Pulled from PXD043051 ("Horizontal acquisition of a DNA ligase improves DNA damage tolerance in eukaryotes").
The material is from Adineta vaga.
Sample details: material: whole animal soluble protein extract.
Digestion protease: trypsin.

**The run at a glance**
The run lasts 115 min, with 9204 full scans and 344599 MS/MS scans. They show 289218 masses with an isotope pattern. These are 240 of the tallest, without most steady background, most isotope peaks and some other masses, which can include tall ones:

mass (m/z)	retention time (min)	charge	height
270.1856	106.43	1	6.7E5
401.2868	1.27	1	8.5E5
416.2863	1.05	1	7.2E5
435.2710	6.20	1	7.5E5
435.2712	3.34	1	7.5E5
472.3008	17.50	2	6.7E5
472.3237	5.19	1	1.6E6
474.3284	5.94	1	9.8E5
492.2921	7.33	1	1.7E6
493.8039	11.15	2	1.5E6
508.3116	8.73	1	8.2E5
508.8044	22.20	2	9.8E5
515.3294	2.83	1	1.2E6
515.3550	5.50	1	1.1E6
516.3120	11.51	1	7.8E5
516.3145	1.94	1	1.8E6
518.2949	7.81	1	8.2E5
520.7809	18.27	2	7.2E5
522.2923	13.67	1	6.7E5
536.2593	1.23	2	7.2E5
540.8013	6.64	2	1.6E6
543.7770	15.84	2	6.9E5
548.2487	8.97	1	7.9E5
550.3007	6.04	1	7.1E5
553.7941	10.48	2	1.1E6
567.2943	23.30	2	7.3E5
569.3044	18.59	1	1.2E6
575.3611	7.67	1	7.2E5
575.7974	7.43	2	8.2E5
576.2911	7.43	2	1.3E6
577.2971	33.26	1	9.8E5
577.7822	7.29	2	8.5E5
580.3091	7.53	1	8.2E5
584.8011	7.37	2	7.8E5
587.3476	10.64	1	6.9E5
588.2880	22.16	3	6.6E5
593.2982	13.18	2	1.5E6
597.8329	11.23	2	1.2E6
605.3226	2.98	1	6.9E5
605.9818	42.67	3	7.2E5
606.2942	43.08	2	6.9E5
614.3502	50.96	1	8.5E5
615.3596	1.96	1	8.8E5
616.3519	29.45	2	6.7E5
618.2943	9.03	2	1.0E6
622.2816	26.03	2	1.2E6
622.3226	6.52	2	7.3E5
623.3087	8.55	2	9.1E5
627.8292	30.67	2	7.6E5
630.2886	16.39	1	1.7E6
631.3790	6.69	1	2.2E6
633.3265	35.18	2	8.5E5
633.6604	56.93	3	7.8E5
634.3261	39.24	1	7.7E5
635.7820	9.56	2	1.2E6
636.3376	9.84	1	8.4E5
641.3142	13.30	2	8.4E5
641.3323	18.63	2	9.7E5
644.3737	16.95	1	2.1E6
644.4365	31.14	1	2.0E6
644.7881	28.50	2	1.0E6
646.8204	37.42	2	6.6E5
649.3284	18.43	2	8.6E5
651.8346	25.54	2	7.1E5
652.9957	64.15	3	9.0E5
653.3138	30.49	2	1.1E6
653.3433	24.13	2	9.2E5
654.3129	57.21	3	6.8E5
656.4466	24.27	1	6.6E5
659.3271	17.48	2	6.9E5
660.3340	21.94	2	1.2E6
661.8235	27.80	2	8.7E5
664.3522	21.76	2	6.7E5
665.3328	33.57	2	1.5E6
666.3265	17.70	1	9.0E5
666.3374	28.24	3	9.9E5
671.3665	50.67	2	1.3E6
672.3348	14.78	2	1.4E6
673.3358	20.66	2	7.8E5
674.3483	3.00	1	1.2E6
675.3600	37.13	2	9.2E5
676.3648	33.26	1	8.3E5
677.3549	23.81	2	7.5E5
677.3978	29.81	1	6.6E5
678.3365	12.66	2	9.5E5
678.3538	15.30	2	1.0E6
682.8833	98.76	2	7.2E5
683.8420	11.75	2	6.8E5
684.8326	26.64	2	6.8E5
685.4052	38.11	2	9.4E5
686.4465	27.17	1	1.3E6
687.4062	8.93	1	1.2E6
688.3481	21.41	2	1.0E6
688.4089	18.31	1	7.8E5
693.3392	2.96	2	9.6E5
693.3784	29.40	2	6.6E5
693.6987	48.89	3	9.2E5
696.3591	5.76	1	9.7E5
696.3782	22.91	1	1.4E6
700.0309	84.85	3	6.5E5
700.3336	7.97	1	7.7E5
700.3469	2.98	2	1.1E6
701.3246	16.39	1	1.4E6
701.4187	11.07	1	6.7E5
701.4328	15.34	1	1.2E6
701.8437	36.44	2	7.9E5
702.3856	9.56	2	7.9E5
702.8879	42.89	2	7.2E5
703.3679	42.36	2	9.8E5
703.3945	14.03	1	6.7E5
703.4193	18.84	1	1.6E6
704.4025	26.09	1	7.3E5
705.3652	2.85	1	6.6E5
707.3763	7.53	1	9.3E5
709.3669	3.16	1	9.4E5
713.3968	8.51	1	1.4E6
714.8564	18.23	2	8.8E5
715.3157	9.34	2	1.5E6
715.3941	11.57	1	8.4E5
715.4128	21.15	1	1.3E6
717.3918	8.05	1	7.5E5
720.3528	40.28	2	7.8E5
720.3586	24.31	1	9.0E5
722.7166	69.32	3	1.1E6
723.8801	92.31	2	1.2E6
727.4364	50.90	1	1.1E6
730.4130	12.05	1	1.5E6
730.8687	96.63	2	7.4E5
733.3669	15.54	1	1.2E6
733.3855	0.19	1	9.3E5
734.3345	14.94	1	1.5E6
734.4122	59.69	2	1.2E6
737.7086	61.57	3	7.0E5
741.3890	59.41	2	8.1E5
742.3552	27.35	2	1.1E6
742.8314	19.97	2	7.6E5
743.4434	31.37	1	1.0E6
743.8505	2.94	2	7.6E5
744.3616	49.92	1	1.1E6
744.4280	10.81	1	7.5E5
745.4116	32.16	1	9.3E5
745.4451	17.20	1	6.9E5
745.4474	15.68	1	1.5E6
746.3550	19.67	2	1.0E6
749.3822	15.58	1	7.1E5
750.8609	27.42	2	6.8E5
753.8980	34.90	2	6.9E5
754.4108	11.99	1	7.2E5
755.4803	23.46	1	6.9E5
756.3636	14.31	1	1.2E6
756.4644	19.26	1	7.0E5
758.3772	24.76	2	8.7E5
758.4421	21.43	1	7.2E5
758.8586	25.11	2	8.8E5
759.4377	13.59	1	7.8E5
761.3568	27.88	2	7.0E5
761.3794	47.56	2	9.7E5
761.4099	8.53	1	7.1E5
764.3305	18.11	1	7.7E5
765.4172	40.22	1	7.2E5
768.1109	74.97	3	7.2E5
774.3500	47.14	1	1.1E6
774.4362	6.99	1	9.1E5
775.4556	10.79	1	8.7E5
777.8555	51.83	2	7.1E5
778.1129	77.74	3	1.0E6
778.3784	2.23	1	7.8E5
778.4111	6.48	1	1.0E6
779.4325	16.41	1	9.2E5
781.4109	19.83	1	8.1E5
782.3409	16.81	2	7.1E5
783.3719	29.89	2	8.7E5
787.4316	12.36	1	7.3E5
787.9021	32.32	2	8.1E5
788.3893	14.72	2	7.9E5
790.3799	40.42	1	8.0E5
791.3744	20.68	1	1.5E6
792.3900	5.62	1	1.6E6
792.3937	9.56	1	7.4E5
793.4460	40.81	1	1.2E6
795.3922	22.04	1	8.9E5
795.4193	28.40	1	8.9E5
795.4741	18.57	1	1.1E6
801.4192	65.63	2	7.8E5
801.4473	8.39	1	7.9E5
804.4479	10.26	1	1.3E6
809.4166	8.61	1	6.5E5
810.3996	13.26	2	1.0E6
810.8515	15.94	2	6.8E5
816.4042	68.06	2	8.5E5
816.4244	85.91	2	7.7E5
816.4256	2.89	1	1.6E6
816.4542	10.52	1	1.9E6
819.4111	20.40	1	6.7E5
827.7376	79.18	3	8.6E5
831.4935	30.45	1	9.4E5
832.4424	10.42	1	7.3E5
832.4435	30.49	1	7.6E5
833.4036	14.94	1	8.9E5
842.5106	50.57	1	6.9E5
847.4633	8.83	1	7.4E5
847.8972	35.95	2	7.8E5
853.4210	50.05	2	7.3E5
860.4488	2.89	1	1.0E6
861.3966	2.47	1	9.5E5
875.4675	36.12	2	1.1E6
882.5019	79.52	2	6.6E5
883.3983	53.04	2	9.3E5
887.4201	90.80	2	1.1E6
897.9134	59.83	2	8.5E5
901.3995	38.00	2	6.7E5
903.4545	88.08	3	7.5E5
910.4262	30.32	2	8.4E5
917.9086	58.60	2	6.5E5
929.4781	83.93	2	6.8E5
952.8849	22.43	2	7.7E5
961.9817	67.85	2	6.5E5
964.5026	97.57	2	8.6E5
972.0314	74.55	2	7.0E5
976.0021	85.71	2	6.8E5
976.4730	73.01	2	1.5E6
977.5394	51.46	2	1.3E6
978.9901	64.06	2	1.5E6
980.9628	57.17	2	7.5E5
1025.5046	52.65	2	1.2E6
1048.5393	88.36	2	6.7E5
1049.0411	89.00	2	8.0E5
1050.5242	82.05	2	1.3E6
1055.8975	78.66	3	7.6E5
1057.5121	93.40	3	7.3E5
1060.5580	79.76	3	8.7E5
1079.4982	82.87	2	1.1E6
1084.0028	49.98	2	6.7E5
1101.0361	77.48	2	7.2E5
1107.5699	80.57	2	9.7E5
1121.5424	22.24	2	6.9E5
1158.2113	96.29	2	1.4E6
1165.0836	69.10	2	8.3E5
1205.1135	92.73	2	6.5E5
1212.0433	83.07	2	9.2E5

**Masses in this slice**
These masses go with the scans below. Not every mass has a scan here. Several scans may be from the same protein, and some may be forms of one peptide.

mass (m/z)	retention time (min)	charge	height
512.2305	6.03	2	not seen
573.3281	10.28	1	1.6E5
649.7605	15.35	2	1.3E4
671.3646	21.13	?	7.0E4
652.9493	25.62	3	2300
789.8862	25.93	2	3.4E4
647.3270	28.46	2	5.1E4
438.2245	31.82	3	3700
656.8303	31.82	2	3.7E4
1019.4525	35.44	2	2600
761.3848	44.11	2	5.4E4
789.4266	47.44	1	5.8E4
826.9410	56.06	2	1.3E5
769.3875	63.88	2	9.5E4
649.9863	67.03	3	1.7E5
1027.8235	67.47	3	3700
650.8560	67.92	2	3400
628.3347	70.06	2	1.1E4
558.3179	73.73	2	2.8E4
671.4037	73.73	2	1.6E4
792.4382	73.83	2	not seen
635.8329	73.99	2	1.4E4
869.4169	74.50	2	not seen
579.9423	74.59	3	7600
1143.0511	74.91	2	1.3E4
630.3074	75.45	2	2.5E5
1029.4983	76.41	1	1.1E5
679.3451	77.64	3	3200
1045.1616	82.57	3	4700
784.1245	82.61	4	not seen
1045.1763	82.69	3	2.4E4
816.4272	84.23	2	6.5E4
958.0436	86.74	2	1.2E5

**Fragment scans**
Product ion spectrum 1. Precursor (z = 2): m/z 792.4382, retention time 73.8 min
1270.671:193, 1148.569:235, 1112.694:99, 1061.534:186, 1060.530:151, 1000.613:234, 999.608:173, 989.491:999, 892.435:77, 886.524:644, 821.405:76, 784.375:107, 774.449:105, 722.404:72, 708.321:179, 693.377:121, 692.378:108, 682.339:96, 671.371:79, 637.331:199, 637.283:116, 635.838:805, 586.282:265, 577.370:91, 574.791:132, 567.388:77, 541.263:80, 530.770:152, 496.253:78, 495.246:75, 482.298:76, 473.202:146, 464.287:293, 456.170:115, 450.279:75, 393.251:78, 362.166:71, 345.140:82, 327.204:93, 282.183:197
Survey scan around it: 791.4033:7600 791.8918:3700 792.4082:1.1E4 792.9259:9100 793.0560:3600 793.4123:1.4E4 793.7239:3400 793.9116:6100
Ions assigned: 637.28 is y5+, 708.32 is y6+ +A, 821.41 is y7+ +L, 892.44 is y8+ +A, 989.49 is y9+ +P, 495.25 is y9++, 1060.53 is y10+ +A, 530.77 is y10++, 1270.67 is y12+ +PL, 635.84 is y12++, 692.38 is y13++ +I, 393.25 is b4-H2O+, 577.37 is b6-H2O+, 1000.61 is b11-H2O+, 282.18 is internal-PLA, 327.20 is internal-ALAA, 1061.53 is y10+ isotope
Peptide: ISIPLAPALAAC(cam)QMK
Conf.: 99%
Source protein: Thymidine phosphorylase (XAT740_LOCUS23604, A0A814W3L9, Adineta ricciae)

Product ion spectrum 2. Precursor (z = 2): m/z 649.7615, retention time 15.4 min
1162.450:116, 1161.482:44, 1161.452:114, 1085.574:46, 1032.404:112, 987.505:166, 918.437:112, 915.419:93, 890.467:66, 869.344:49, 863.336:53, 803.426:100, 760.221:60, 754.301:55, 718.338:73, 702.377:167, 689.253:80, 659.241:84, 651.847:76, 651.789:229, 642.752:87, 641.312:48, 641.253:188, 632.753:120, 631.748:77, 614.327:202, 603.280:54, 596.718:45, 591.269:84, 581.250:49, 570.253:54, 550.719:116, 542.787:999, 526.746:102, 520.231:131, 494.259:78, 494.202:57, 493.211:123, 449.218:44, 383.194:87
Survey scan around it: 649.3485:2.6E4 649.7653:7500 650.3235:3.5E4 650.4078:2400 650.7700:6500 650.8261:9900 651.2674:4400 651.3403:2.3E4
Ions assigned: 493.21 is y4+, 869.34 is y7+ +DNF, 1032.40 is y8+ +Y, 1161.45 is y9+ +E, 659.24 is b5+, 863.34 is b7+ +FG, 641.25 is parent-NH3++, 1162.45 is y9+ isotope
Peptide: HEYDNFGC(cam)EK
Conf.: 99%
Source protein: CHCH domain-containing protein (BJG266_LOCUS17671, A0A818N6T5, Adineta steineri)

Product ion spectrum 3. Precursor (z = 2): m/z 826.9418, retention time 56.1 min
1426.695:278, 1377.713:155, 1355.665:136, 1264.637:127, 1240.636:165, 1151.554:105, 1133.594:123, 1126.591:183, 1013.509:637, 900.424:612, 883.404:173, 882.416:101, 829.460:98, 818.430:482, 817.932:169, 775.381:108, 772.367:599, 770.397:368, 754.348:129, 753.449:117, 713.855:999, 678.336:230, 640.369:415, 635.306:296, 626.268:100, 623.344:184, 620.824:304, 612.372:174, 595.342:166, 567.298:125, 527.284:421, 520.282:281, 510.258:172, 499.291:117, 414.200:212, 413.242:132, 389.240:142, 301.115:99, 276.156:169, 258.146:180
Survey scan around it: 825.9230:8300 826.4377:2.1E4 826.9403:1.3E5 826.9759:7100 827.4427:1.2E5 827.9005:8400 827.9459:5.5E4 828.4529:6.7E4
Ions assigned: -
Peptide: no peptide assigned

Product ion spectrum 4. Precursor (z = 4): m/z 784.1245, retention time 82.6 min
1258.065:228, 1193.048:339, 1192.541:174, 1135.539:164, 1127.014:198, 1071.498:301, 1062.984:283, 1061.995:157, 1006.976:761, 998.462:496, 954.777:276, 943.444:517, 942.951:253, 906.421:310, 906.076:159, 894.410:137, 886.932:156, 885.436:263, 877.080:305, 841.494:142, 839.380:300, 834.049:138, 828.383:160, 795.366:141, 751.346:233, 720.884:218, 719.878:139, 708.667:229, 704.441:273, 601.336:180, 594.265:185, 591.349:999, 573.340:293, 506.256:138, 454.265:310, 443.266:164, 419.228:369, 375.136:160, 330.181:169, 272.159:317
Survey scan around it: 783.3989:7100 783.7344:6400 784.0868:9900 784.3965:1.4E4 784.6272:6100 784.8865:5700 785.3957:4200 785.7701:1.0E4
Ions assigned: 591.35 is y5+, 704.44 is y6+ +L, 841.49 is y7+ +H, 719.88 is y12++, 885.44 is y15++ +SDE, 942.95 is y16++ +D, 1006.98 is y17++ +Q, 1071.50 is y18++ +Q(deam), 1135.54 is y19++ +K, 1192.54 is y20++ +N, 795.37 is y20+++, 1258.07 is y21++ +M, 954.78 is y24+++ +FSL, 272.16 is b3+ +TGL, 419.23 is b4+ +F, 506.26 is b5+ +S, 998.46 is y17-NH3++, 1062.98 is y18-NH3++, 1127.01 is y19-NH3++, 601.34 is b6-H2O+, 839.38 is b15-H2O++, 943.44 is y16++ isotope, 1193.05 is y20++ isotope
Peptide: TGLFSLMNKQ(deam)QDSDEHSLEMHLPYIAK
Conf.: 60%
Next best: TGLFSLMNKQQ(deam)DSDEHSLEMHLPYIAK 20%; TGLFSLMN(deam)KQQDSDEHSLEMHLPYIAK 15%; TGLFSLMNKQQDSDEHSLEMHLPYIAK isolated at M+1 5%
Source protein: a variant or close relative of Protein MEMO1 (XAT740_LOCUS39150, A0A815SHZ4, Adineta ricciae)

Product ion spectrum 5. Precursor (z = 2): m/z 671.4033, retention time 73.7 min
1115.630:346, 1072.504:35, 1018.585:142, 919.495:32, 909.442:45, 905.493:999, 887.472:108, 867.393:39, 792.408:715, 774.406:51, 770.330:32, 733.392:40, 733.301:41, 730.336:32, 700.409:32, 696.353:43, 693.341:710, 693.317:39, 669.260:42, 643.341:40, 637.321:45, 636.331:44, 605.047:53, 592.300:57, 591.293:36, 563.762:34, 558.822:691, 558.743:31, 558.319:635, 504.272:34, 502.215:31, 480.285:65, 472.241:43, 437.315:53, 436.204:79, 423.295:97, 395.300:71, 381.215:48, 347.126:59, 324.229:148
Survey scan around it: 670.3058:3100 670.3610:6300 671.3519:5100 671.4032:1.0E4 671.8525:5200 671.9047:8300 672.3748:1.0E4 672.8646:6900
Ions assigned: 436.20 is y4+, 693.34 is y7+ +GSL, 792.41 is y8+ +V, 905.49 is y9+ +L, 1018.59 is y10+ +I, 1115.63 is y11+ +P, 558.32 is y11++, 324.23 is b3+ +LIP, 437.32 is b4+ +I, 774.41 is y8-H2O+, 887.47 is y9-H2O+, 423.30 is internal-PILV, 558.82 is y11++ isotope
Peptide: LIPILVGSLDSSK
Conf.: 99%
Source protein: Protein MEMO1 (XAT740_LOCUS39150, A0A815SHZ4, Adineta ricciae)

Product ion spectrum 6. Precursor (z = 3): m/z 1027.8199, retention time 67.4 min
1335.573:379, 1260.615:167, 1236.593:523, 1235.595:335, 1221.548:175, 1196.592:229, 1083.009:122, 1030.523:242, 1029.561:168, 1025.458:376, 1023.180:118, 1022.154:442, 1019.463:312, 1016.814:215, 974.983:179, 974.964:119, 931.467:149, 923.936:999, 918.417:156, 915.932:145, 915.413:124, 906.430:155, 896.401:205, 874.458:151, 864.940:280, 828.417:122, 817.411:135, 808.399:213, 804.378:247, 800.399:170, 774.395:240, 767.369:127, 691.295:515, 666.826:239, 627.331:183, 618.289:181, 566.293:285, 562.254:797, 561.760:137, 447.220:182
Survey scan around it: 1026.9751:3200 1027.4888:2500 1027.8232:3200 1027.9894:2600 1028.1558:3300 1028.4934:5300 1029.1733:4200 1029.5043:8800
Ions assigned: -
Peptide: unassigned

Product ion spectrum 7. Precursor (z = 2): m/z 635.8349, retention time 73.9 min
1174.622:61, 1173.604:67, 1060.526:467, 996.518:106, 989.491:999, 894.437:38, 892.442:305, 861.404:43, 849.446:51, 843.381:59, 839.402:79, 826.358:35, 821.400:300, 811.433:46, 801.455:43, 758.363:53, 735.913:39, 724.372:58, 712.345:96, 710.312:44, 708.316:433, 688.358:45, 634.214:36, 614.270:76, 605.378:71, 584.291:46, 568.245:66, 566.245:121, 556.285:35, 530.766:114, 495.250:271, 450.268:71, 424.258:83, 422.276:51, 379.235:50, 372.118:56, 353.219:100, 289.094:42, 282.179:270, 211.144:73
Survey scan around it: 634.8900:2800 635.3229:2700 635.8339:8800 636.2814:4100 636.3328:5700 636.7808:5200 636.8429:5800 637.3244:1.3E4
Against scan 1, this peptide measures about 313.21 Da lighter. Shared peaks include scan 1's y6+, y7+, y8+, y9+, y9++, y10+ and y10++.
Ions assigned: 566.25 is y4+, 708.32 is y6+ +AA, 821.40 is y7+ +L, 892.44 is y8+ +A, 989.49 is y9+ +P, 495.25 is y9++, 1060.53 is y10+ +A, 530.77 is y10++, 1173.60 is y11+ +L, 211.14 is b2+ +PL, 282.18 is b3+ +A, 379.24 is b4+ +P, 450.27 is b5+ +A, 422.28 is a5+, 289.09 is internal-C(cam)Q, 353.22 is internal-LAPA, 424.26 is internal-PALAA
Peptide: PLAPALAAC(cam)QMK
Conf.: 99%
Source protein: Thymidine phosphorylase (XAT740_LOCUS23604, A0A814W3L9, Adineta ricciae)

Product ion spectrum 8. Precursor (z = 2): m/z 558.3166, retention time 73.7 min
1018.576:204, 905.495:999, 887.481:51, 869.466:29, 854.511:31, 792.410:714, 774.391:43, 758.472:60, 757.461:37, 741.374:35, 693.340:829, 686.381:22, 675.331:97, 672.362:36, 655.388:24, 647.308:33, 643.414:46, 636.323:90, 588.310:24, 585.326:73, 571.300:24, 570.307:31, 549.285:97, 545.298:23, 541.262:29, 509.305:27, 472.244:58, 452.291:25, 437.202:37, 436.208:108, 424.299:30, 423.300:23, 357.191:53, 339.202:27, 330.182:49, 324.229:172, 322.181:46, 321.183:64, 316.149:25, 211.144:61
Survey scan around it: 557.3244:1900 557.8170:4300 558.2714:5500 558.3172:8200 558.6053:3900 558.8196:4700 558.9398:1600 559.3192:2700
Compared with scan 5, this peptide measures about 226.17 Da lighter. The two peak together, so the shorter may have broken off the longer in the ion source. Shared peaks include that scan's y4+, y7+, y8+, y9+ and y10+. Shifted by that mass: scan 5's b4+ to 211.14 (b2+ here).
Ions assigned: 321.18 is y3+ +SSK, 436.21 is y4+ +D, 549.29 is y5+ +L, 636.32 is y6+ +S, 693.34 is y7+ +G, 792.41 is y8+ +V, 905.50 is y9+ +L, 1018.58 is y10+ +I, 211.14 is b2+ +PI, 324.23 is b3+ +L, 423.30 is b4+ +V, 675.33 is y7-H2O+, 774.39 is y8-H2O+, 887.48 is y9-H2O+, 316.15 is internal-SLD
Peptide: PILVGSLDSSK
Conf.: 99%
Source protein: Protein MEMO1 (XAT740_LOCUS39150, A0A815SHZ4, Adineta ricciae)

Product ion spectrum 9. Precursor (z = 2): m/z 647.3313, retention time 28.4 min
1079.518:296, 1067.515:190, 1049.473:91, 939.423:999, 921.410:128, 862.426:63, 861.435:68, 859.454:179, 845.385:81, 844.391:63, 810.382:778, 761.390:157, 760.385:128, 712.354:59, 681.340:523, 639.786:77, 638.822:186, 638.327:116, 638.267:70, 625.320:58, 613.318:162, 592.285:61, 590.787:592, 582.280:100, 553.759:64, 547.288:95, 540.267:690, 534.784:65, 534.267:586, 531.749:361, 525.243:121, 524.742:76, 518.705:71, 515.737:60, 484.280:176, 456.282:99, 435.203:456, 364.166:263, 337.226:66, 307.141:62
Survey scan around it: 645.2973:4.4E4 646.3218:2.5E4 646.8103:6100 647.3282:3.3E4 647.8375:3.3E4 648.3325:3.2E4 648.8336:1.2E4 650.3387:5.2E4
Ions assigned: 307.14 is y2+ +C(cam)K, 364.17 is y3+ +G, 435.20 is y4+ +A, 534.27 is y5+ +V, 681.34 is y6+ +F, 810.38 is y7+ +E, 590.79 is y10++ +NKQ, 484.28 is b4+, 613.32 is b5+ +E, 760.39 is b6+ +F, 859.45 is b7+ +V, 921.41 is y8-NH3+, 525.24 is y9-NH3++, 582.28 is y10-NH3++, 638.33 is parent-H2O++, 638.82 is parent-NH3++
Peptide: LNKQEFVAGC(cam)K
Conf.: 75%

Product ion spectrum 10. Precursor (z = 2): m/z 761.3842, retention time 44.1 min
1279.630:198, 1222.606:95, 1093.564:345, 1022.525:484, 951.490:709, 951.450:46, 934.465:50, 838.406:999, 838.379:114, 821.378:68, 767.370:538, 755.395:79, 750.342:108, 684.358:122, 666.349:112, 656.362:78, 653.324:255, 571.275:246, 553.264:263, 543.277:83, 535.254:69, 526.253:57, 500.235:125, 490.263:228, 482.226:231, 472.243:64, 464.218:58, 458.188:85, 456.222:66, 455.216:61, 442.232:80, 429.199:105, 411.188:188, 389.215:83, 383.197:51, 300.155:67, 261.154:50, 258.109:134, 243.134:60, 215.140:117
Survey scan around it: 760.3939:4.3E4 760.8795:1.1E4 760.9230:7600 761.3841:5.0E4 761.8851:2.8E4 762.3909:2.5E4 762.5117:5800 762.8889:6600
Ions assigned: -
Peptide: not identified

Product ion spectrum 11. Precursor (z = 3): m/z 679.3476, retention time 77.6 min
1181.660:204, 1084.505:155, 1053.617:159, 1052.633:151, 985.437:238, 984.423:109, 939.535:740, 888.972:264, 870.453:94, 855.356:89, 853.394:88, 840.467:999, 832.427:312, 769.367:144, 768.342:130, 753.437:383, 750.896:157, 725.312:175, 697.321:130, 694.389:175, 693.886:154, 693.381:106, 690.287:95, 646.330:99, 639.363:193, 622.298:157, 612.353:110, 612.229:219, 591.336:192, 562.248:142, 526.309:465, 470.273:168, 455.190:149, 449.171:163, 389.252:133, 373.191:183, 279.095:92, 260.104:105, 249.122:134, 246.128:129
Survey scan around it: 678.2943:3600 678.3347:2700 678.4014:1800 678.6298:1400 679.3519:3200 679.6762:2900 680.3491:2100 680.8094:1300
Ions assigned: 939.54 is y8+, 470.27 is y8++, 1052.63 is y9+ +I, 1181.66 is y10+ +E, 591.34 is y10++, 693.38 is y12++ +GF, 750.90 is y13++ +D, 832.43 is y14++ +Y, 888.97 is y15++ +L, 646.33 is y16+++ +C(cam), 260.10 is b2+ +VC(cam), 373.19 is b3+ +L, 855.36 is b7+, 984.42 is b8+ +E, 690.29 is b6-H2O+, 693.89 is y12++ isotope, 694.39 is y12++ 2nd isotope
Peptide: VC(cam)LYDGFEIISNIHTVR
Conf.: 90%
Source protein: SH3 domain-containing protein (XAT740_LOCUS34977, A0A815M4T0, Adineta ricciae)

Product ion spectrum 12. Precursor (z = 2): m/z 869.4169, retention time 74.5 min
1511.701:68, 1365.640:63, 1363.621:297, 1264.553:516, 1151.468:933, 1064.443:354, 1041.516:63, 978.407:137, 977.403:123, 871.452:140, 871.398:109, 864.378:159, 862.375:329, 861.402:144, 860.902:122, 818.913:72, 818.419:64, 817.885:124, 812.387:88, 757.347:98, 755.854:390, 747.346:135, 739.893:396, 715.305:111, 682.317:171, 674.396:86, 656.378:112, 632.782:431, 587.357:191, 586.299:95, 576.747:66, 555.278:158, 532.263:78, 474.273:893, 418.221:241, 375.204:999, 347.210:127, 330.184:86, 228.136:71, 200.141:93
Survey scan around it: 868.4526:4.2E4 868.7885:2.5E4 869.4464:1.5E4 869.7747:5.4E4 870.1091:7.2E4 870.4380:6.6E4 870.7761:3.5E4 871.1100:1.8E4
Ions assigned: 418.22 is y3+ +WGR, 555.28 is y4+ +H, 715.31 is y5+ +C(cam), 862.38 is y6+ +F, 977.40 is y7+ +D, 1064.44 is y8+ +S, 1151.47 is y9+ +S, 1264.55 is y10+ +I, 632.78 is y10++, 1363.62 is y11+ +V, 682.32 is y11++, 755.85 is y12++ +F, 812.39 is y13++ +L, 228.14 is b2+ +NL, 375.20 is b3+ +F, 474.27 is b4+ +V, 587.36 is b5+ +I, 674.40 is b6+ +S, 747.35 is y12-NH3++, 656.38 is b6-H2O+, 200.14 is a2+, 347.21 is a3+, 860.90 is parent-NH3++, 861.40 is parent-NH3++ isotope, 978.41 is y7+ isotope
Peptide: NLFVISSDFC(cam)HWGR
Conf.: 99%
Source protein: Protein MEMO1 (XAT740_LOCUS39150, A0A815SHZ4, Adineta ricciae)

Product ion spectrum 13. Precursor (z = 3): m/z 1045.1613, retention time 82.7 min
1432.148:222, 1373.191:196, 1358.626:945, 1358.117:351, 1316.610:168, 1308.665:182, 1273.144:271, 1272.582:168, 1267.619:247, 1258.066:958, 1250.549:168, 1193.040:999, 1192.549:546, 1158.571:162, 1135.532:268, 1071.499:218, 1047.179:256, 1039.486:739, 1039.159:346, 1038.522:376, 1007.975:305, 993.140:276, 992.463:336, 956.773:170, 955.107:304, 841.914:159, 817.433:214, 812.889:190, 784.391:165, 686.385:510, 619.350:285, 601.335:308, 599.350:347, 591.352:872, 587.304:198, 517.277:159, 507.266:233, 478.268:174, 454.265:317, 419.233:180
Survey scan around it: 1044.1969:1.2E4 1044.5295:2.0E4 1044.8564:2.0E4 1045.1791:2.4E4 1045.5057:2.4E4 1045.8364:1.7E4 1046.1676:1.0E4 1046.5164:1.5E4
Ions assigned: 591.35 is y5+, 784.39 is y13++, 841.91 is y14++ +D, 1071.50 is y18++, 1135.53 is y19++ +K, 1192.55 is y20++ +N, 1258.07 is y21++ +M, 1358.12 is y23++ +SL, 419.23 is b4+, 619.35 is b6+ +SL, 601.34 is b6-H2O+, 1007.98 is b18-H2O++, 1039.16 is parent-H2O+++, 1039.49 is parent-NH3+++, 1358.63 is y23++ isotope
Peptide: TGLFSLMNKQ(deam)QDSDEHSLEMHLPYIAK
Conf.: 40%
Next best: TGLFSLMNKQQ(deam)DSDEHSLEMHLPYIAK 35%; TGLFSLMN(deam)KQQDSDEHSLEMHLPYIAK 5%
Source protein: a variant or close relative of Protein MEMO1 (XAT740_LOCUS39150, A0A815SHZ4, Adineta ricciae)

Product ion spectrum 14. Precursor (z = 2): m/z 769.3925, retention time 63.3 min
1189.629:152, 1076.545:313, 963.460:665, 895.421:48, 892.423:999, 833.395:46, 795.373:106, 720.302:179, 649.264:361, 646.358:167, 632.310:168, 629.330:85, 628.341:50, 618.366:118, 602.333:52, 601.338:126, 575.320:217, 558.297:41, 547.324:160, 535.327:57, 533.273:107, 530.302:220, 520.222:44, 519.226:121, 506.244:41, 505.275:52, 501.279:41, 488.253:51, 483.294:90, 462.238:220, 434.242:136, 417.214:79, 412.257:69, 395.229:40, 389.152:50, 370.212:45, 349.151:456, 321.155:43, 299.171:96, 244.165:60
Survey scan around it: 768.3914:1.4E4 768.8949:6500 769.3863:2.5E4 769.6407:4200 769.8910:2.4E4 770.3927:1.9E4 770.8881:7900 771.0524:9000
Ions assigned: 244.17 is y2+ +PK, 519.23 is y4+ +C(cam)D, 632.31 is y5+ +L, 795.37 is y6+ +Y, 892.42 is y7+ +P, 963.46 is y8+ +A, 1076.55 is y9+ +L, 1189.63 is y10+ +L, 349.15 is b3+ +YGQ, 462.24 is b4+ +L, 575.32 is b5+ +L, 646.36 is b6+ +A, 558.30 is b5-NH3+, 628.34 is b6-H2O+, 629.33 is b6-NH3+, 321.16 is a3+, 434.24 is a4+, 547.32 is a5+, 618.37 is a6+, 299.17 is internal-GQL, 389.15 is internal-LC(cam)D, 412.26 is internal-GQLL, 649.26 is internal-PYLC(cam)D
Peptide: YGQLLAPYLC(cam)DPK
Conf.: 99%
Source protein: Protein MEMO1 (XAT740_LOCUS39150, A0A815SHZ4, Adineta ricciae)

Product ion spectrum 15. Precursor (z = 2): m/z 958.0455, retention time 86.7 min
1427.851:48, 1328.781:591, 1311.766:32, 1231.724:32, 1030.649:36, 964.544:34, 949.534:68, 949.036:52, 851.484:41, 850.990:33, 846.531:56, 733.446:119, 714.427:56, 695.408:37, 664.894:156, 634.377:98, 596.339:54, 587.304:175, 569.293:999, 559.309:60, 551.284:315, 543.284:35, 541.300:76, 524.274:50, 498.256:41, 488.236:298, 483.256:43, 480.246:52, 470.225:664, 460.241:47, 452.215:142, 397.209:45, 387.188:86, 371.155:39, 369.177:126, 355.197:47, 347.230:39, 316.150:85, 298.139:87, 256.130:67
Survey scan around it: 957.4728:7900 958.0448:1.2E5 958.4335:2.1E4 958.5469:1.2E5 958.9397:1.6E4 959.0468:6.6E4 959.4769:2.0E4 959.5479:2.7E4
Ions assigned: 347.23 is y3+ +LSK, 634.38 is y6+ +SSI, 733.45 is y7+ +V, 846.53 is y8+ +I, 1030.65 is y10+ +AL, 1231.72 is y12+ +SN, 1328.78 is y13+ +P, 664.89 is y13++, 1427.85 is y14+ +V, 714.43 is y14++, 850.99 is y17++ +TAT, 316.15 is b3+ +DVT, 387.19 is b4+ +A, 488.24 is b5+ +T, 587.30 is b6+ +V, 1311.77 is y13-NH3+, 298.14 is b3-H2O+, 369.18 is b4-H2O+, 470.23 is b5-H2O+, 569.29 is b6-H2O+, 460.24 is a5+, 559.31 is a6+, 949.04 is parent-H2O++, 949.53 is parent-NH3++, 483.26 is internal-PSNAL, 596.34 is internal-PSNALI, 851.48 is y17++ isotope
Peptide: DVTATVPSNALIVSSILSK
Conf.: 99%
Source protein: Thymidine phosphorylase (XAT740_LOCUS23604, A0A814W3L9, Adineta ricciae)

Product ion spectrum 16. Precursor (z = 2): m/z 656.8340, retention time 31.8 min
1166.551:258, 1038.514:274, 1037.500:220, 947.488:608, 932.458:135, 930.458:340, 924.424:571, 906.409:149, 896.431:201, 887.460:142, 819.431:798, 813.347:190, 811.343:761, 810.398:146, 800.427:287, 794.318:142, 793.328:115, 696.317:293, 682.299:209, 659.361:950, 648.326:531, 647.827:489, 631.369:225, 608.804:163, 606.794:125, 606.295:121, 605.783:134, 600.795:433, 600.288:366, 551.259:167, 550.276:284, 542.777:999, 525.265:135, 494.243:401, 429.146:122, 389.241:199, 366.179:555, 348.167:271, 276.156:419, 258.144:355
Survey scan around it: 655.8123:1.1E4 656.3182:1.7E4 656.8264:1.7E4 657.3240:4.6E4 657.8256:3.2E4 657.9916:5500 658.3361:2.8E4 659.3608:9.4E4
Ions assigned: 276.16 is y2+ +EK, 389.24 is y3+ +I, 631.37 is y5+ +EL, 819.43 is y7+ +GM, 947.49 is y8+ +Q, 542.78 is y9++ +H, 600.29 is y10++ +D, 366.18 is b3+ +LDH, 494.24 is b4+ +Q, 551.26 is b5+ +G, 682.30 is b6+ +M, 811.34 is b7+ +E, 924.42 is b8+ +L, 1037.50 is b9+ +I, 1166.55 is b10+ +E, 258.14 is y2-H2O+, 930.46 is y8-NH3+, 348.17 is b3-H2O+, 793.33 is b7-H2O+, 794.32 is b7-NH3+, 906.41 is b8-H2O+, 896.43 is a8+, 647.83 is parent-H2O++, 648.33 is parent-NH3++, 600.80 is y10++ isotope
Peptide: LDHQGMELIEK
Conf.: 99%
Source protein: Protein MEMO1 (XAT740_LOCUS39150, A0A815SHZ4, Adineta ricciae)

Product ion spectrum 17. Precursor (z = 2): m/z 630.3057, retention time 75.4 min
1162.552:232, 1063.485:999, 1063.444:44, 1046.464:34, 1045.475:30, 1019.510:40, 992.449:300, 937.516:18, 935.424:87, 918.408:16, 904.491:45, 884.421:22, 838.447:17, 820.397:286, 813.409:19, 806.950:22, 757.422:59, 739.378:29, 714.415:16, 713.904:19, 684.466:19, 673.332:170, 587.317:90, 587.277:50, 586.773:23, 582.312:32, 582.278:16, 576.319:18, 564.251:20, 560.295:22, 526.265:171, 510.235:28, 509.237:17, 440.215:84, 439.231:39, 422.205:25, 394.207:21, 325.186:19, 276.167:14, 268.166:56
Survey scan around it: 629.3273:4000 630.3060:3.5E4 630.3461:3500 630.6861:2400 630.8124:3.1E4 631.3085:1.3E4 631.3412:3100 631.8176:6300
Ions assigned: -
Peptide: unassigned

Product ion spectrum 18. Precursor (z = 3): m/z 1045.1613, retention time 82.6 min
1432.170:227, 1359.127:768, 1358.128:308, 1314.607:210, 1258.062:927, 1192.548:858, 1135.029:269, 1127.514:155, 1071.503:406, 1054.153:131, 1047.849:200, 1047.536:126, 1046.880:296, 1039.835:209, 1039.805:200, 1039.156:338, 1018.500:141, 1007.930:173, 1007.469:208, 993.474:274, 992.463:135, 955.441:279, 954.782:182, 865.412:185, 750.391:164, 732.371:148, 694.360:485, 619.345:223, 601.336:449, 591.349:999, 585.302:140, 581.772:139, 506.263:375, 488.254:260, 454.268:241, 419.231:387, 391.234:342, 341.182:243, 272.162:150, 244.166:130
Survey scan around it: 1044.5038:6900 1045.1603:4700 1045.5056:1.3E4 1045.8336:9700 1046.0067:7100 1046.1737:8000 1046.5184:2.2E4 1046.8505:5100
Ions assigned: 591.35 is y5+, 1007.47 is y17++, 1071.50 is y18++ +Q, 1192.55 is y20++ +NK, 1258.06 is y21++ +M, 1314.61 is y22++ +L, 1358.13 is y23++ +S, 954.78 is y24+++ +F, 272.16 is b3+ +TGL, 419.23 is b4+ +F, 506.26 is b5+ +S, 619.35 is b6+ +L, 750.39 is b7+ +M, 488.25 is b5-H2O+, 601.34 is b6-H2O+, 732.37 is b7-H2O+, 244.17 is a3+, 391.23 is a4+, 1039.16 is parent-H2O+++
Peptide: TGLFSLMNKQQ(deam)DSDEHSLEMHLPYIAK
Conf.: 35%
Next best: TGLFSLMN(deam)KQQDSDEHSLEMHLPYIAK 35%; TGLFSLMNKQ(deam)QDSDEHSLEMHLPYIAK 10%
Source protein: a variant or close relative of Protein MEMO1 (XAT740_LOCUS39150, A0A815SHZ4, Adineta ricciae), if the peptide is right

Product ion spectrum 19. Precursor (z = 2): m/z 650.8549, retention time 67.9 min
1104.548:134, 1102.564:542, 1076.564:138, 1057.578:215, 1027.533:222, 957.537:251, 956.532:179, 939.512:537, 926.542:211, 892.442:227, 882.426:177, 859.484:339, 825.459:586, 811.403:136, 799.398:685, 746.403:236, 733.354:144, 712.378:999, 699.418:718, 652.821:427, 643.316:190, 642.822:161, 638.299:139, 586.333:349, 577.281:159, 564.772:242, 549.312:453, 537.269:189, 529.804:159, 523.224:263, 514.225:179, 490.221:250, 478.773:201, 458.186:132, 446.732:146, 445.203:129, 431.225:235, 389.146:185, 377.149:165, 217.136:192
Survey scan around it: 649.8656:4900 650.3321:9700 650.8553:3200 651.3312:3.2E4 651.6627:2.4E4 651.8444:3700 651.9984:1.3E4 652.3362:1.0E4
Ions assigned: 549.31 is y4+, 712.38 is y5+ +Y, 825.46 is y6+ +L, 1102.56 is y8+ +YN
Peptide: VVYNLYIFNR
Conf.: 99%
Source protein: Protein MEMO1 (XAT740_LOCUS39150, A0A815SHZ4, Adineta ricciae)

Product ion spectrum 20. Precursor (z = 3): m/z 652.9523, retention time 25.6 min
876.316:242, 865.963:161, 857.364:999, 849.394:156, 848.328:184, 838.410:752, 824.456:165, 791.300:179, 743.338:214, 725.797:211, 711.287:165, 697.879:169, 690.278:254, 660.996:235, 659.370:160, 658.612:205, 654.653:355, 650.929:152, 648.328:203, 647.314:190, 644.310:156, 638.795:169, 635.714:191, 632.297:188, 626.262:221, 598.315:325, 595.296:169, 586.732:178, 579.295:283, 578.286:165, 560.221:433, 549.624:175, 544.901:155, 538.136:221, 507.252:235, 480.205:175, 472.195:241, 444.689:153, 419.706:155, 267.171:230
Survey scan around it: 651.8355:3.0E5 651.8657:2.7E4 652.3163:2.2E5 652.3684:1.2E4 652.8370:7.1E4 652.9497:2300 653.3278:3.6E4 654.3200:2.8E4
Ions assigned: 507.25 is y4+, 578.29 is y5+ +A, 838.41 is y7+ +PY, 419.71 is y7++, 857.36 is y14++, 444.69 is b7++, 480.21 is b8++ +A, 560.22 is b9++ +C(cam), 690.28 is b11++ +PY, 725.80 is b12++ +A
Peptide: DKPYHC(cam)SAC(cam)PYASSWK
Conf.: 90%
Source protein: Uncharacterized protein (XAT740_LOCUS45125, A0A815Z0W5, Adineta ricciae)

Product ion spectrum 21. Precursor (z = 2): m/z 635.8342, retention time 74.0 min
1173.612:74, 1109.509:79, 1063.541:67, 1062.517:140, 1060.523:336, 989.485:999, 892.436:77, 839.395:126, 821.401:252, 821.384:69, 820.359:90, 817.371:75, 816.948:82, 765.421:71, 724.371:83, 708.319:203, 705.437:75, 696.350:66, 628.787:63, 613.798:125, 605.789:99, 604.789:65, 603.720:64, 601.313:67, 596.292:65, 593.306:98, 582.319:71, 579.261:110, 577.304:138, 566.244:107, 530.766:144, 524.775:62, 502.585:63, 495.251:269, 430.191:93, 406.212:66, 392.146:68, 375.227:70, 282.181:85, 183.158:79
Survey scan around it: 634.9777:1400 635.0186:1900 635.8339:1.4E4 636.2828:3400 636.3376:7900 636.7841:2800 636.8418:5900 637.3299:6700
The same precursor as scan 7 and at about the same time. The peaks in common include that scan's y6+, y7+, y8+, y9+, y9++, y10+, y10++ and y11+.
Ions assigned: 406.21 is y3+ +QMK, 566.24 is y4+ +C(cam), 708.32 is y6+ +AA, 821.40 is y7+ +L, 892.44 is y8+ +A, 989.49 is y9+ +P, 495.25 is y9++, 1060.52 is y10+ +A, 530.77 is y10++, 1173.61 is y11+ +L, 282.18 is b3+ +PLA, 705.44 is b8+
Peptide: PLAPALAAC(cam)QMK
Conf.: 99%
Source protein: Thymidine phosphorylase (XAT740_LOCUS23604, A0A814W3L9, Adineta ricciae)

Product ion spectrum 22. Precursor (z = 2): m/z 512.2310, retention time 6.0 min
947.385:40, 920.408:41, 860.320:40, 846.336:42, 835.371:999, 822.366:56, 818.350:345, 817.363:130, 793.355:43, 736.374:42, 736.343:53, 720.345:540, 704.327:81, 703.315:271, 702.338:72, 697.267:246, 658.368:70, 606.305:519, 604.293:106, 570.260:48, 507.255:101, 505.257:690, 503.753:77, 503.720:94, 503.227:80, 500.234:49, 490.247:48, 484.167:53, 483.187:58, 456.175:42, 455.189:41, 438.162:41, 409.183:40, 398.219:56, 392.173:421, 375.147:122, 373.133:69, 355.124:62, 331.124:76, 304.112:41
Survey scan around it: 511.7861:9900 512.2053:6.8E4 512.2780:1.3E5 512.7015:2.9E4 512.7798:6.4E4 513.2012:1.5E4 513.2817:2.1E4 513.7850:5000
Ions assigned: 392.17 is y3+ +C(cam)GR, 505.26 is y4+ +I, 606.31 is y5+ +T, 720.35 is y6+ +N, 835.37 is y7+ +D, 304.11 is b3+ +STD, 375.15 is y3-NH3+, 702.34 is y6-H2O+, 703.32 is y6-NH3+, 817.36 is y7-H2O+, 818.35 is y7-NH3+, 409.18 is y7-H2O++, 503.23 is parent-H2O++, 503.72 is parent-NH3++, 331.12 is internal-TDN
Peptide: STDNTIC(cam)GR
Conf.: 95%
Source protein: a variant or close relative of Protein MEMO1 (XAT740_LOCUS39150, A0A815SHZ4, Adineta ricciae)

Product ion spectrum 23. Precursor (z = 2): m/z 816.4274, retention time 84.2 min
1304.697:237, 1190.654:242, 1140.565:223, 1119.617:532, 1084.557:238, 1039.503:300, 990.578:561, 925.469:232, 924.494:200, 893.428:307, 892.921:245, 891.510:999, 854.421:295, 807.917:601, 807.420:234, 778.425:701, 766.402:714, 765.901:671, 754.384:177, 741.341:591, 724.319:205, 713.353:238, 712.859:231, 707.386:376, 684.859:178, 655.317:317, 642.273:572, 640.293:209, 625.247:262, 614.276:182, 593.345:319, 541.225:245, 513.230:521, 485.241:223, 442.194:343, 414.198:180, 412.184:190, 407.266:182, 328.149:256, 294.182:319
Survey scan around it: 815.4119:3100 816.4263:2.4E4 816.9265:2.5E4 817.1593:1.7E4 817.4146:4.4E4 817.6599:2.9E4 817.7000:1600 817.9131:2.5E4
Ions assigned: 294.18 is y2+ +FK, 407.27 is y3+ +L, 593.35 is y4+ +W, 707.39 is y5+ +N, 778.43 is y6+ +A, 891.51 is y7+ +L, 990.58 is y8+ +V, 1119.62 is y9+ +E, 1190.65 is y10+ +A, 1304.70 is y11+ +N, 765.90 is y13++ +PE, 328.15 is b3+ +TPE, 442.19 is b4+ +N, 513.23 is b5+ +A, 642.27 is b6+ +E, 741.34 is b7+ +V, 854.42 is b8+ +L, 925.47 is b9+ +A, 1039.50 is b10+ +N, 625.25 is b6-NH3+, 724.32 is b7-NH3+, 414.20 is a4+, 614.28 is a6+, 807.42 is parent-H2O++, 807.92 is parent-NH3++, 412.18 is internal-PENA, 541.23 is internal-PENAE, 640.29 is internal-PENAEV, 766.40 is y13++ isotope
Peptide: TPENAEVLANWLFK
Conf.: 99%
Source protein: Thymidine phosphorylase (XAT740_LOCUS23604, A0A814W3L9, Adineta ricciae)

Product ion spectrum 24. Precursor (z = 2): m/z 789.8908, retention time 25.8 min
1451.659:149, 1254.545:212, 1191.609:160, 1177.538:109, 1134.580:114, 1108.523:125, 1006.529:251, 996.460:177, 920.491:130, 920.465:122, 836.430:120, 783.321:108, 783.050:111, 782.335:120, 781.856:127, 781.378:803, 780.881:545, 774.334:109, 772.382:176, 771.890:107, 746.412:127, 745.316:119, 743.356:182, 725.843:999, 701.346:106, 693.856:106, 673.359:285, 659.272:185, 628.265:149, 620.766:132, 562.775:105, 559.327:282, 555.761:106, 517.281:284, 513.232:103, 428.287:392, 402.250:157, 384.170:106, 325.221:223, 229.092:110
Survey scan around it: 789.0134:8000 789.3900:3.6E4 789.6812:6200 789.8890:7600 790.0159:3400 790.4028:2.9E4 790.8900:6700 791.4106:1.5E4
Ions assigned: 402.25 is y3+ +LNR, 517.28 is y4+ +D, 673.36 is y6+ +GV, 836.43 is y7+ +Y, 996.46 is y8+ +C(cam), 555.76 is y9++ +N, 1254.55 is y11+ +GS, 725.84 is y13++ +PV, 325.22 is b3+ +KPV, 743.36 is b7+, 1177.54 is b11+, 780.88 is parent-H2O++, 781.38 is parent-NH3++
Peptide: KPVGSNC(cam)YGVDLNR
Conf.: 99%
Source protein: Uncharacterized protein (XAT740_LOCUS45125, A0A815Z0W5, Adineta ricciae)

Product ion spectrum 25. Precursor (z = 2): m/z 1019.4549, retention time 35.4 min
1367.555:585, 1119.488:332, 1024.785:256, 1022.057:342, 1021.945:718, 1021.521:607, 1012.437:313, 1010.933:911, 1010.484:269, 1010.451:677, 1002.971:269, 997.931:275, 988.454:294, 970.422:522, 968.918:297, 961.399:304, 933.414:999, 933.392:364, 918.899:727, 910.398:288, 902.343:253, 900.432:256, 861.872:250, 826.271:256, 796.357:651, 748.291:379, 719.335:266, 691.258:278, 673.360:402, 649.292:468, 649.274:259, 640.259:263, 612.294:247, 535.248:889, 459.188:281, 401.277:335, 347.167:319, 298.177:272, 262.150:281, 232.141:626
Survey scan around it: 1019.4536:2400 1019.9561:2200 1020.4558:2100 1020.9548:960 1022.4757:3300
Ions assigned: -
Peptide: unassigned

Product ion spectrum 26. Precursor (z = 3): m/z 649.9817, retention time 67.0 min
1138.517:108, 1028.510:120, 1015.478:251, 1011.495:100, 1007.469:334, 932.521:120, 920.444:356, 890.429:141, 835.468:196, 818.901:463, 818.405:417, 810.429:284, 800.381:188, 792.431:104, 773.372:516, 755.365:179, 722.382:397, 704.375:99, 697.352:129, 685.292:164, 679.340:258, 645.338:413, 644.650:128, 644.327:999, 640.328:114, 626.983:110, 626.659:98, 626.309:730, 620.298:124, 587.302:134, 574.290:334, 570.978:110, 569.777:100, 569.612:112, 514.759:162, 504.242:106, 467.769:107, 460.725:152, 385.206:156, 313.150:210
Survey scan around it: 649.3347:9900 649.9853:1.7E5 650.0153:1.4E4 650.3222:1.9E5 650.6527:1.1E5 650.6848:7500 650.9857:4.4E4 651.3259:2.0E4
Ions assigned: -
Peptide: unknown

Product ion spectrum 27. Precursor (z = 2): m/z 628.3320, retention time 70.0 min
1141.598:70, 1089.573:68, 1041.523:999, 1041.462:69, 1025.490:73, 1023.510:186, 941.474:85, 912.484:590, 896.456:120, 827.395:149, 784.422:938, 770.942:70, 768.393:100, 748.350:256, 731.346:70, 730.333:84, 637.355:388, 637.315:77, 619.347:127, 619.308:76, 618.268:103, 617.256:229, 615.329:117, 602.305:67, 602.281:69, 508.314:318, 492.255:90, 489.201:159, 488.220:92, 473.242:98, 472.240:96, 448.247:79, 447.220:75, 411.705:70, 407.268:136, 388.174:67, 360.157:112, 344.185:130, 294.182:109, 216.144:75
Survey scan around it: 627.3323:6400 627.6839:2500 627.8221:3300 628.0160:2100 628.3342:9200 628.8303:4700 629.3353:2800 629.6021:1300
Ions assigned: 294.18 is y2+ +FK, 407.27 is y3+ +L, 508.31 is y4+ +T, 637.36 is y5+ +E, 784.42 is y6+ +F, 912.48 is y7+ +Q, 1041.52 is y8+ +E, 344.19 is b3+ +TIE, 472.24 is b4+ +Q, 619.31 is b5+ +F, 748.35 is b6+ +E, 619.35 is y5-H2O+, 1023.51 is y8-H2O+, 602.28 is b5-NH3+, 730.33 is b6-H2O+
Peptide: TIEQFETLFK
Conf.: 99%
Source protein: TBC1 domain family member 13 (BJG266_LOCUS38514, A0A816CBE4, Adineta steineri)

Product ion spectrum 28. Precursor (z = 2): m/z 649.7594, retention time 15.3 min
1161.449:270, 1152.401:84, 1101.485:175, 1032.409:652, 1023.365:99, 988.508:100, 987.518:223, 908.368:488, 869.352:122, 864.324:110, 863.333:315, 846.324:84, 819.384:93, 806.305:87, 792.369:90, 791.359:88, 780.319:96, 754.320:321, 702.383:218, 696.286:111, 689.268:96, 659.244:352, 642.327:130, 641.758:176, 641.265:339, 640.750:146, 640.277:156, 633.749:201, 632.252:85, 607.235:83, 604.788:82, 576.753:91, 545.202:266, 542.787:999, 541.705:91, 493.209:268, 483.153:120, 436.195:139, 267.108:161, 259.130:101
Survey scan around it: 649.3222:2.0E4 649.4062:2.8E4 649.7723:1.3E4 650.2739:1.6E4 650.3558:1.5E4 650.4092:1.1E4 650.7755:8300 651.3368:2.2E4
The same precursor as scan 2 and at about the same time. The peaks in common include scan 2's b5+, b7+, y4+, y7+, y8+ and y9+.
Ions assigned: 493.21 is y4+, 640.28 is y5+ +F, 754.32 is y6+ +N, 869.35 is y7+ +D, 1032.41 is y8+ +Y, 1161.45 is y9+ +E, 267.11 is b2+ +HE, 545.20 is b4+ +YD, 659.24 is b5+ +N, 806.31 is b6+ +F, 863.33 is b7+ +G, 1023.37 is b8+ +C(cam), 1152.40 is b9+ +E, 259.13 is y2-NH3+, 640.75 is parent-H2O++
Peptide: HEYDNFGC(cam)EK
Conf.: 99%
Source protein: CHCH domain-containing protein (BJG266_LOCUS17671, A0A818N6T5, Adineta steineri)

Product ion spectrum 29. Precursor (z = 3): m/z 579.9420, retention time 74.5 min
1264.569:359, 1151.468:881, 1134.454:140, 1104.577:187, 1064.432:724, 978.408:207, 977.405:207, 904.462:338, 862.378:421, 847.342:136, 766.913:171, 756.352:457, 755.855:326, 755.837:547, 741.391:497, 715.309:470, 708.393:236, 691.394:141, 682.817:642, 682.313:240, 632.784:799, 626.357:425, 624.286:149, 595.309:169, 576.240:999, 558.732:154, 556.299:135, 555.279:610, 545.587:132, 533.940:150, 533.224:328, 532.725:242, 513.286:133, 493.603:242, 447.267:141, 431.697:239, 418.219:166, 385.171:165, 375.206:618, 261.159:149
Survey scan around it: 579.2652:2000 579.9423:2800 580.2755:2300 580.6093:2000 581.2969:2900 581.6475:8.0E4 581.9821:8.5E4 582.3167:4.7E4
The same neutral mass as scan 12, at another charge and at about the same time. Recurring here: scan 12's y6+, y7+, y8+, y9+, y10+, y10++, y11++ and y12++.
Ions assigned: 418.22 is y3+ +WGR, 555.28 is y4+ +H, 715.31 is y5+ +C(cam), 862.38 is y6+ +F, 431.70 is y6++, 977.41 is y7+ +D, 1064.43 is y8+ +S, 532.73 is y8++, 1151.47 is y9+ +S, 576.24 is y9++, 1264.57 is y10+ +I, 632.78 is y10++, 682.31 is y11++ +V, 755.86 is y12++ +F, 375.21 is b3+ +NLF, 1134.45 is y9-NH3+, 261.16 is internal-LF, 756.35 is y12++ isotope, 978.41 is y7+ isotope
Peptide: NLFVISSDFC(cam)HWGR
Conf.: 99%
Source protein: Protein MEMO1 (XAT740_LOCUS39150, A0A815SHZ4, Adineta ricciae)

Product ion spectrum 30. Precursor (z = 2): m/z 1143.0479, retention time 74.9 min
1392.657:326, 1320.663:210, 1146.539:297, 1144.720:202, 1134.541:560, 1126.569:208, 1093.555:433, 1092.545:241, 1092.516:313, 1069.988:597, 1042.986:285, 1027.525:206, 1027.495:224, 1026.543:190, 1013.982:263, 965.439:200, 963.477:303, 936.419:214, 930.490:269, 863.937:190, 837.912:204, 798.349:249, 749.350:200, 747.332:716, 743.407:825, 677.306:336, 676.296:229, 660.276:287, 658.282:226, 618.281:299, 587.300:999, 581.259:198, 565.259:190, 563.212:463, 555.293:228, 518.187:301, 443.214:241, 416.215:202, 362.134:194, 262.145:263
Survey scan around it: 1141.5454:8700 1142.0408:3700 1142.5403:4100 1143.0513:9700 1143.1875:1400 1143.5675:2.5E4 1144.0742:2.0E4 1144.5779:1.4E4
Ions assigned: 262.15 is y2+ +DK, 587.30 is y5+ +PEV, 743.41 is y6+ +R, 1092.55 is y8+ +YW, 1320.66 is y10+ +DL, 362.13 is b3+ +MTE, 563.21 is b5+ +SN, 676.30 is b6+ +L, 747.33 is b7+ +A, 965.44 is b9+ +FA, 1069.99 is b18++, 658.28 is b6-H2O+, 1134.54 is parent-NH3++
Peptide: MTESNLAFADLYWRPEVDK
Conf.: 99%
Source protein: SH3 domain-containing protein (XAT740_LOCUS34977, A0A815M4T0, Adineta ricciae)

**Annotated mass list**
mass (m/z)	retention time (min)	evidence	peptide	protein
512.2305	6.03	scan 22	STDNTIC(cam)GR	a variant or close relative of Protein MEMO1 (A0A815SHZ4)
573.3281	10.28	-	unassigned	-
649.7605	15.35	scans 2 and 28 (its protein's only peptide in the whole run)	HEYDNFGC(cam)EK	CHCH domain-containing protein (A0A818N6T5) (rests on one peptide)
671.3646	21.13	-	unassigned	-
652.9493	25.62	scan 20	DKPYHC(cam)SAC(cam)PYASSWK	Uncharacterized protein (A0A815Z0W5)
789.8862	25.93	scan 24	KPVGSNC(cam)YGVDLNR	Uncharacterized protein (A0A815Z0W5)
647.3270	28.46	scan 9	LNKQEFVAGC(cam)K (uncertain)	-
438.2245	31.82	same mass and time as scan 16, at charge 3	LDHQGMELIEK	Protein MEMO1 (A0A815SHZ4)
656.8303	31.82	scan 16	LDHQGMELIEK	Protein MEMO1 (A0A815SHZ4)
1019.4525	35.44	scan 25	unassigned	-
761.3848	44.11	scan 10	unassigned	-
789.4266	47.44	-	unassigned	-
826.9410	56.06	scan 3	unassigned	-
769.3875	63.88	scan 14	YGQLLAPYLC(cam)DPK	Protein MEMO1 (A0A815SHZ4)
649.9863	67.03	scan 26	unassigned	-
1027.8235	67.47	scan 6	unassigned	-
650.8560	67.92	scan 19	VVYNLYIFNR	Protein MEMO1 (A0A815SHZ4)
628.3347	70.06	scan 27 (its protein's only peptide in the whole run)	TIEQFETLFK	TBC1 domain family member 13 (A0A816CBE4) (rests on one peptide)
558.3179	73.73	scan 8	PILVGSLDSSK	Protein MEMO1 (A0A815SHZ4)
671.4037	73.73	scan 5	LIPILVGSLDSSK	Protein MEMO1 (A0A815SHZ4)
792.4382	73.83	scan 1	ISIPLAPALAAC(cam)QMK	Thymidine phosphorylase (A0A814W3L9)
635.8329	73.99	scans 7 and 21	PLAPALAAC(cam)QMK	Thymidine phosphorylase (A0A814W3L9)
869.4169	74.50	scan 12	NLFVISSDFC(cam)HWGR	Protein MEMO1 (A0A815SHZ4)
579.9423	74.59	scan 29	NLFVISSDFC(cam)HWGR	Protein MEMO1 (A0A815SHZ4)
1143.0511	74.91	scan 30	MTESNLAFADLYWRPEVDK	SH3 domain-containing protein (A0A815M4T0)
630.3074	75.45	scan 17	unassigned	-
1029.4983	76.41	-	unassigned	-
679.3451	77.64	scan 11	VC(cam)LYDGFEIISNIHTVR	SH3 domain-containing protein (A0A815M4T0)
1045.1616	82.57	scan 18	TGLFSLMNKQQ(deam)DSDEHSLEMHLPYIAK (only a guess)	a variant or close relative of Protein MEMO1 (A0A815SHZ4), if the peptide is right
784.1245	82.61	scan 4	TGLFSLMNKQ(deam)QDSDEHSLEMHLPYIAK (modification uncertain)	a variant or close relative of Protein MEMO1 (A0A815SHZ4)
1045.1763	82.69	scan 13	TGLFSLMNKQ(deam)QDSDEHSLEMHLPYIAK (site uncertain)	a variant or close relative of Protein MEMO1 (A0A815SHZ4)
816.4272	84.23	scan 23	TPENAEVLANWLFK	Thymidine phosphorylase (A0A814W3L9)
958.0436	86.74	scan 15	DVTATVPSNALIVSSILSK	Thymidine phosphorylase (A0A814W3L9)

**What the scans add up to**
- Scans 1, 7, 15, 21 and 23: 4 peptides of Thymidine phosphorylase (XAT740_LOCUS23604, A0A814W3L9, Adineta ricciae). These scans cover residues 98-112, 176-194 and 217-230 of its 454 residues.
- Scans 4, 5, 8, 12, 13, 14, 16, 19, 22 and 29: 8 peptides of Protein MEMO1 (XAT740_LOCUS39150, A0A815SHZ4, Adineta ricciae) or of its close relatives. Scan 18 may belong here too.
- Scans 11 and 30: 2 peptides of SH3 domain-containing protein (XAT740_LOCUS34977, A0A815M4T0, Adineta ricciae). These scans cover residues 561-579 and 616-632 of its 957 residues.
- Scans 20 and 24: 2 peptides of Uncharacterized protein (XAT740_LOCUS45125, A0A815Z0W5, Adineta ricciae). These scans cover residues 453-468 and 1152-1165 of its 1318 residues.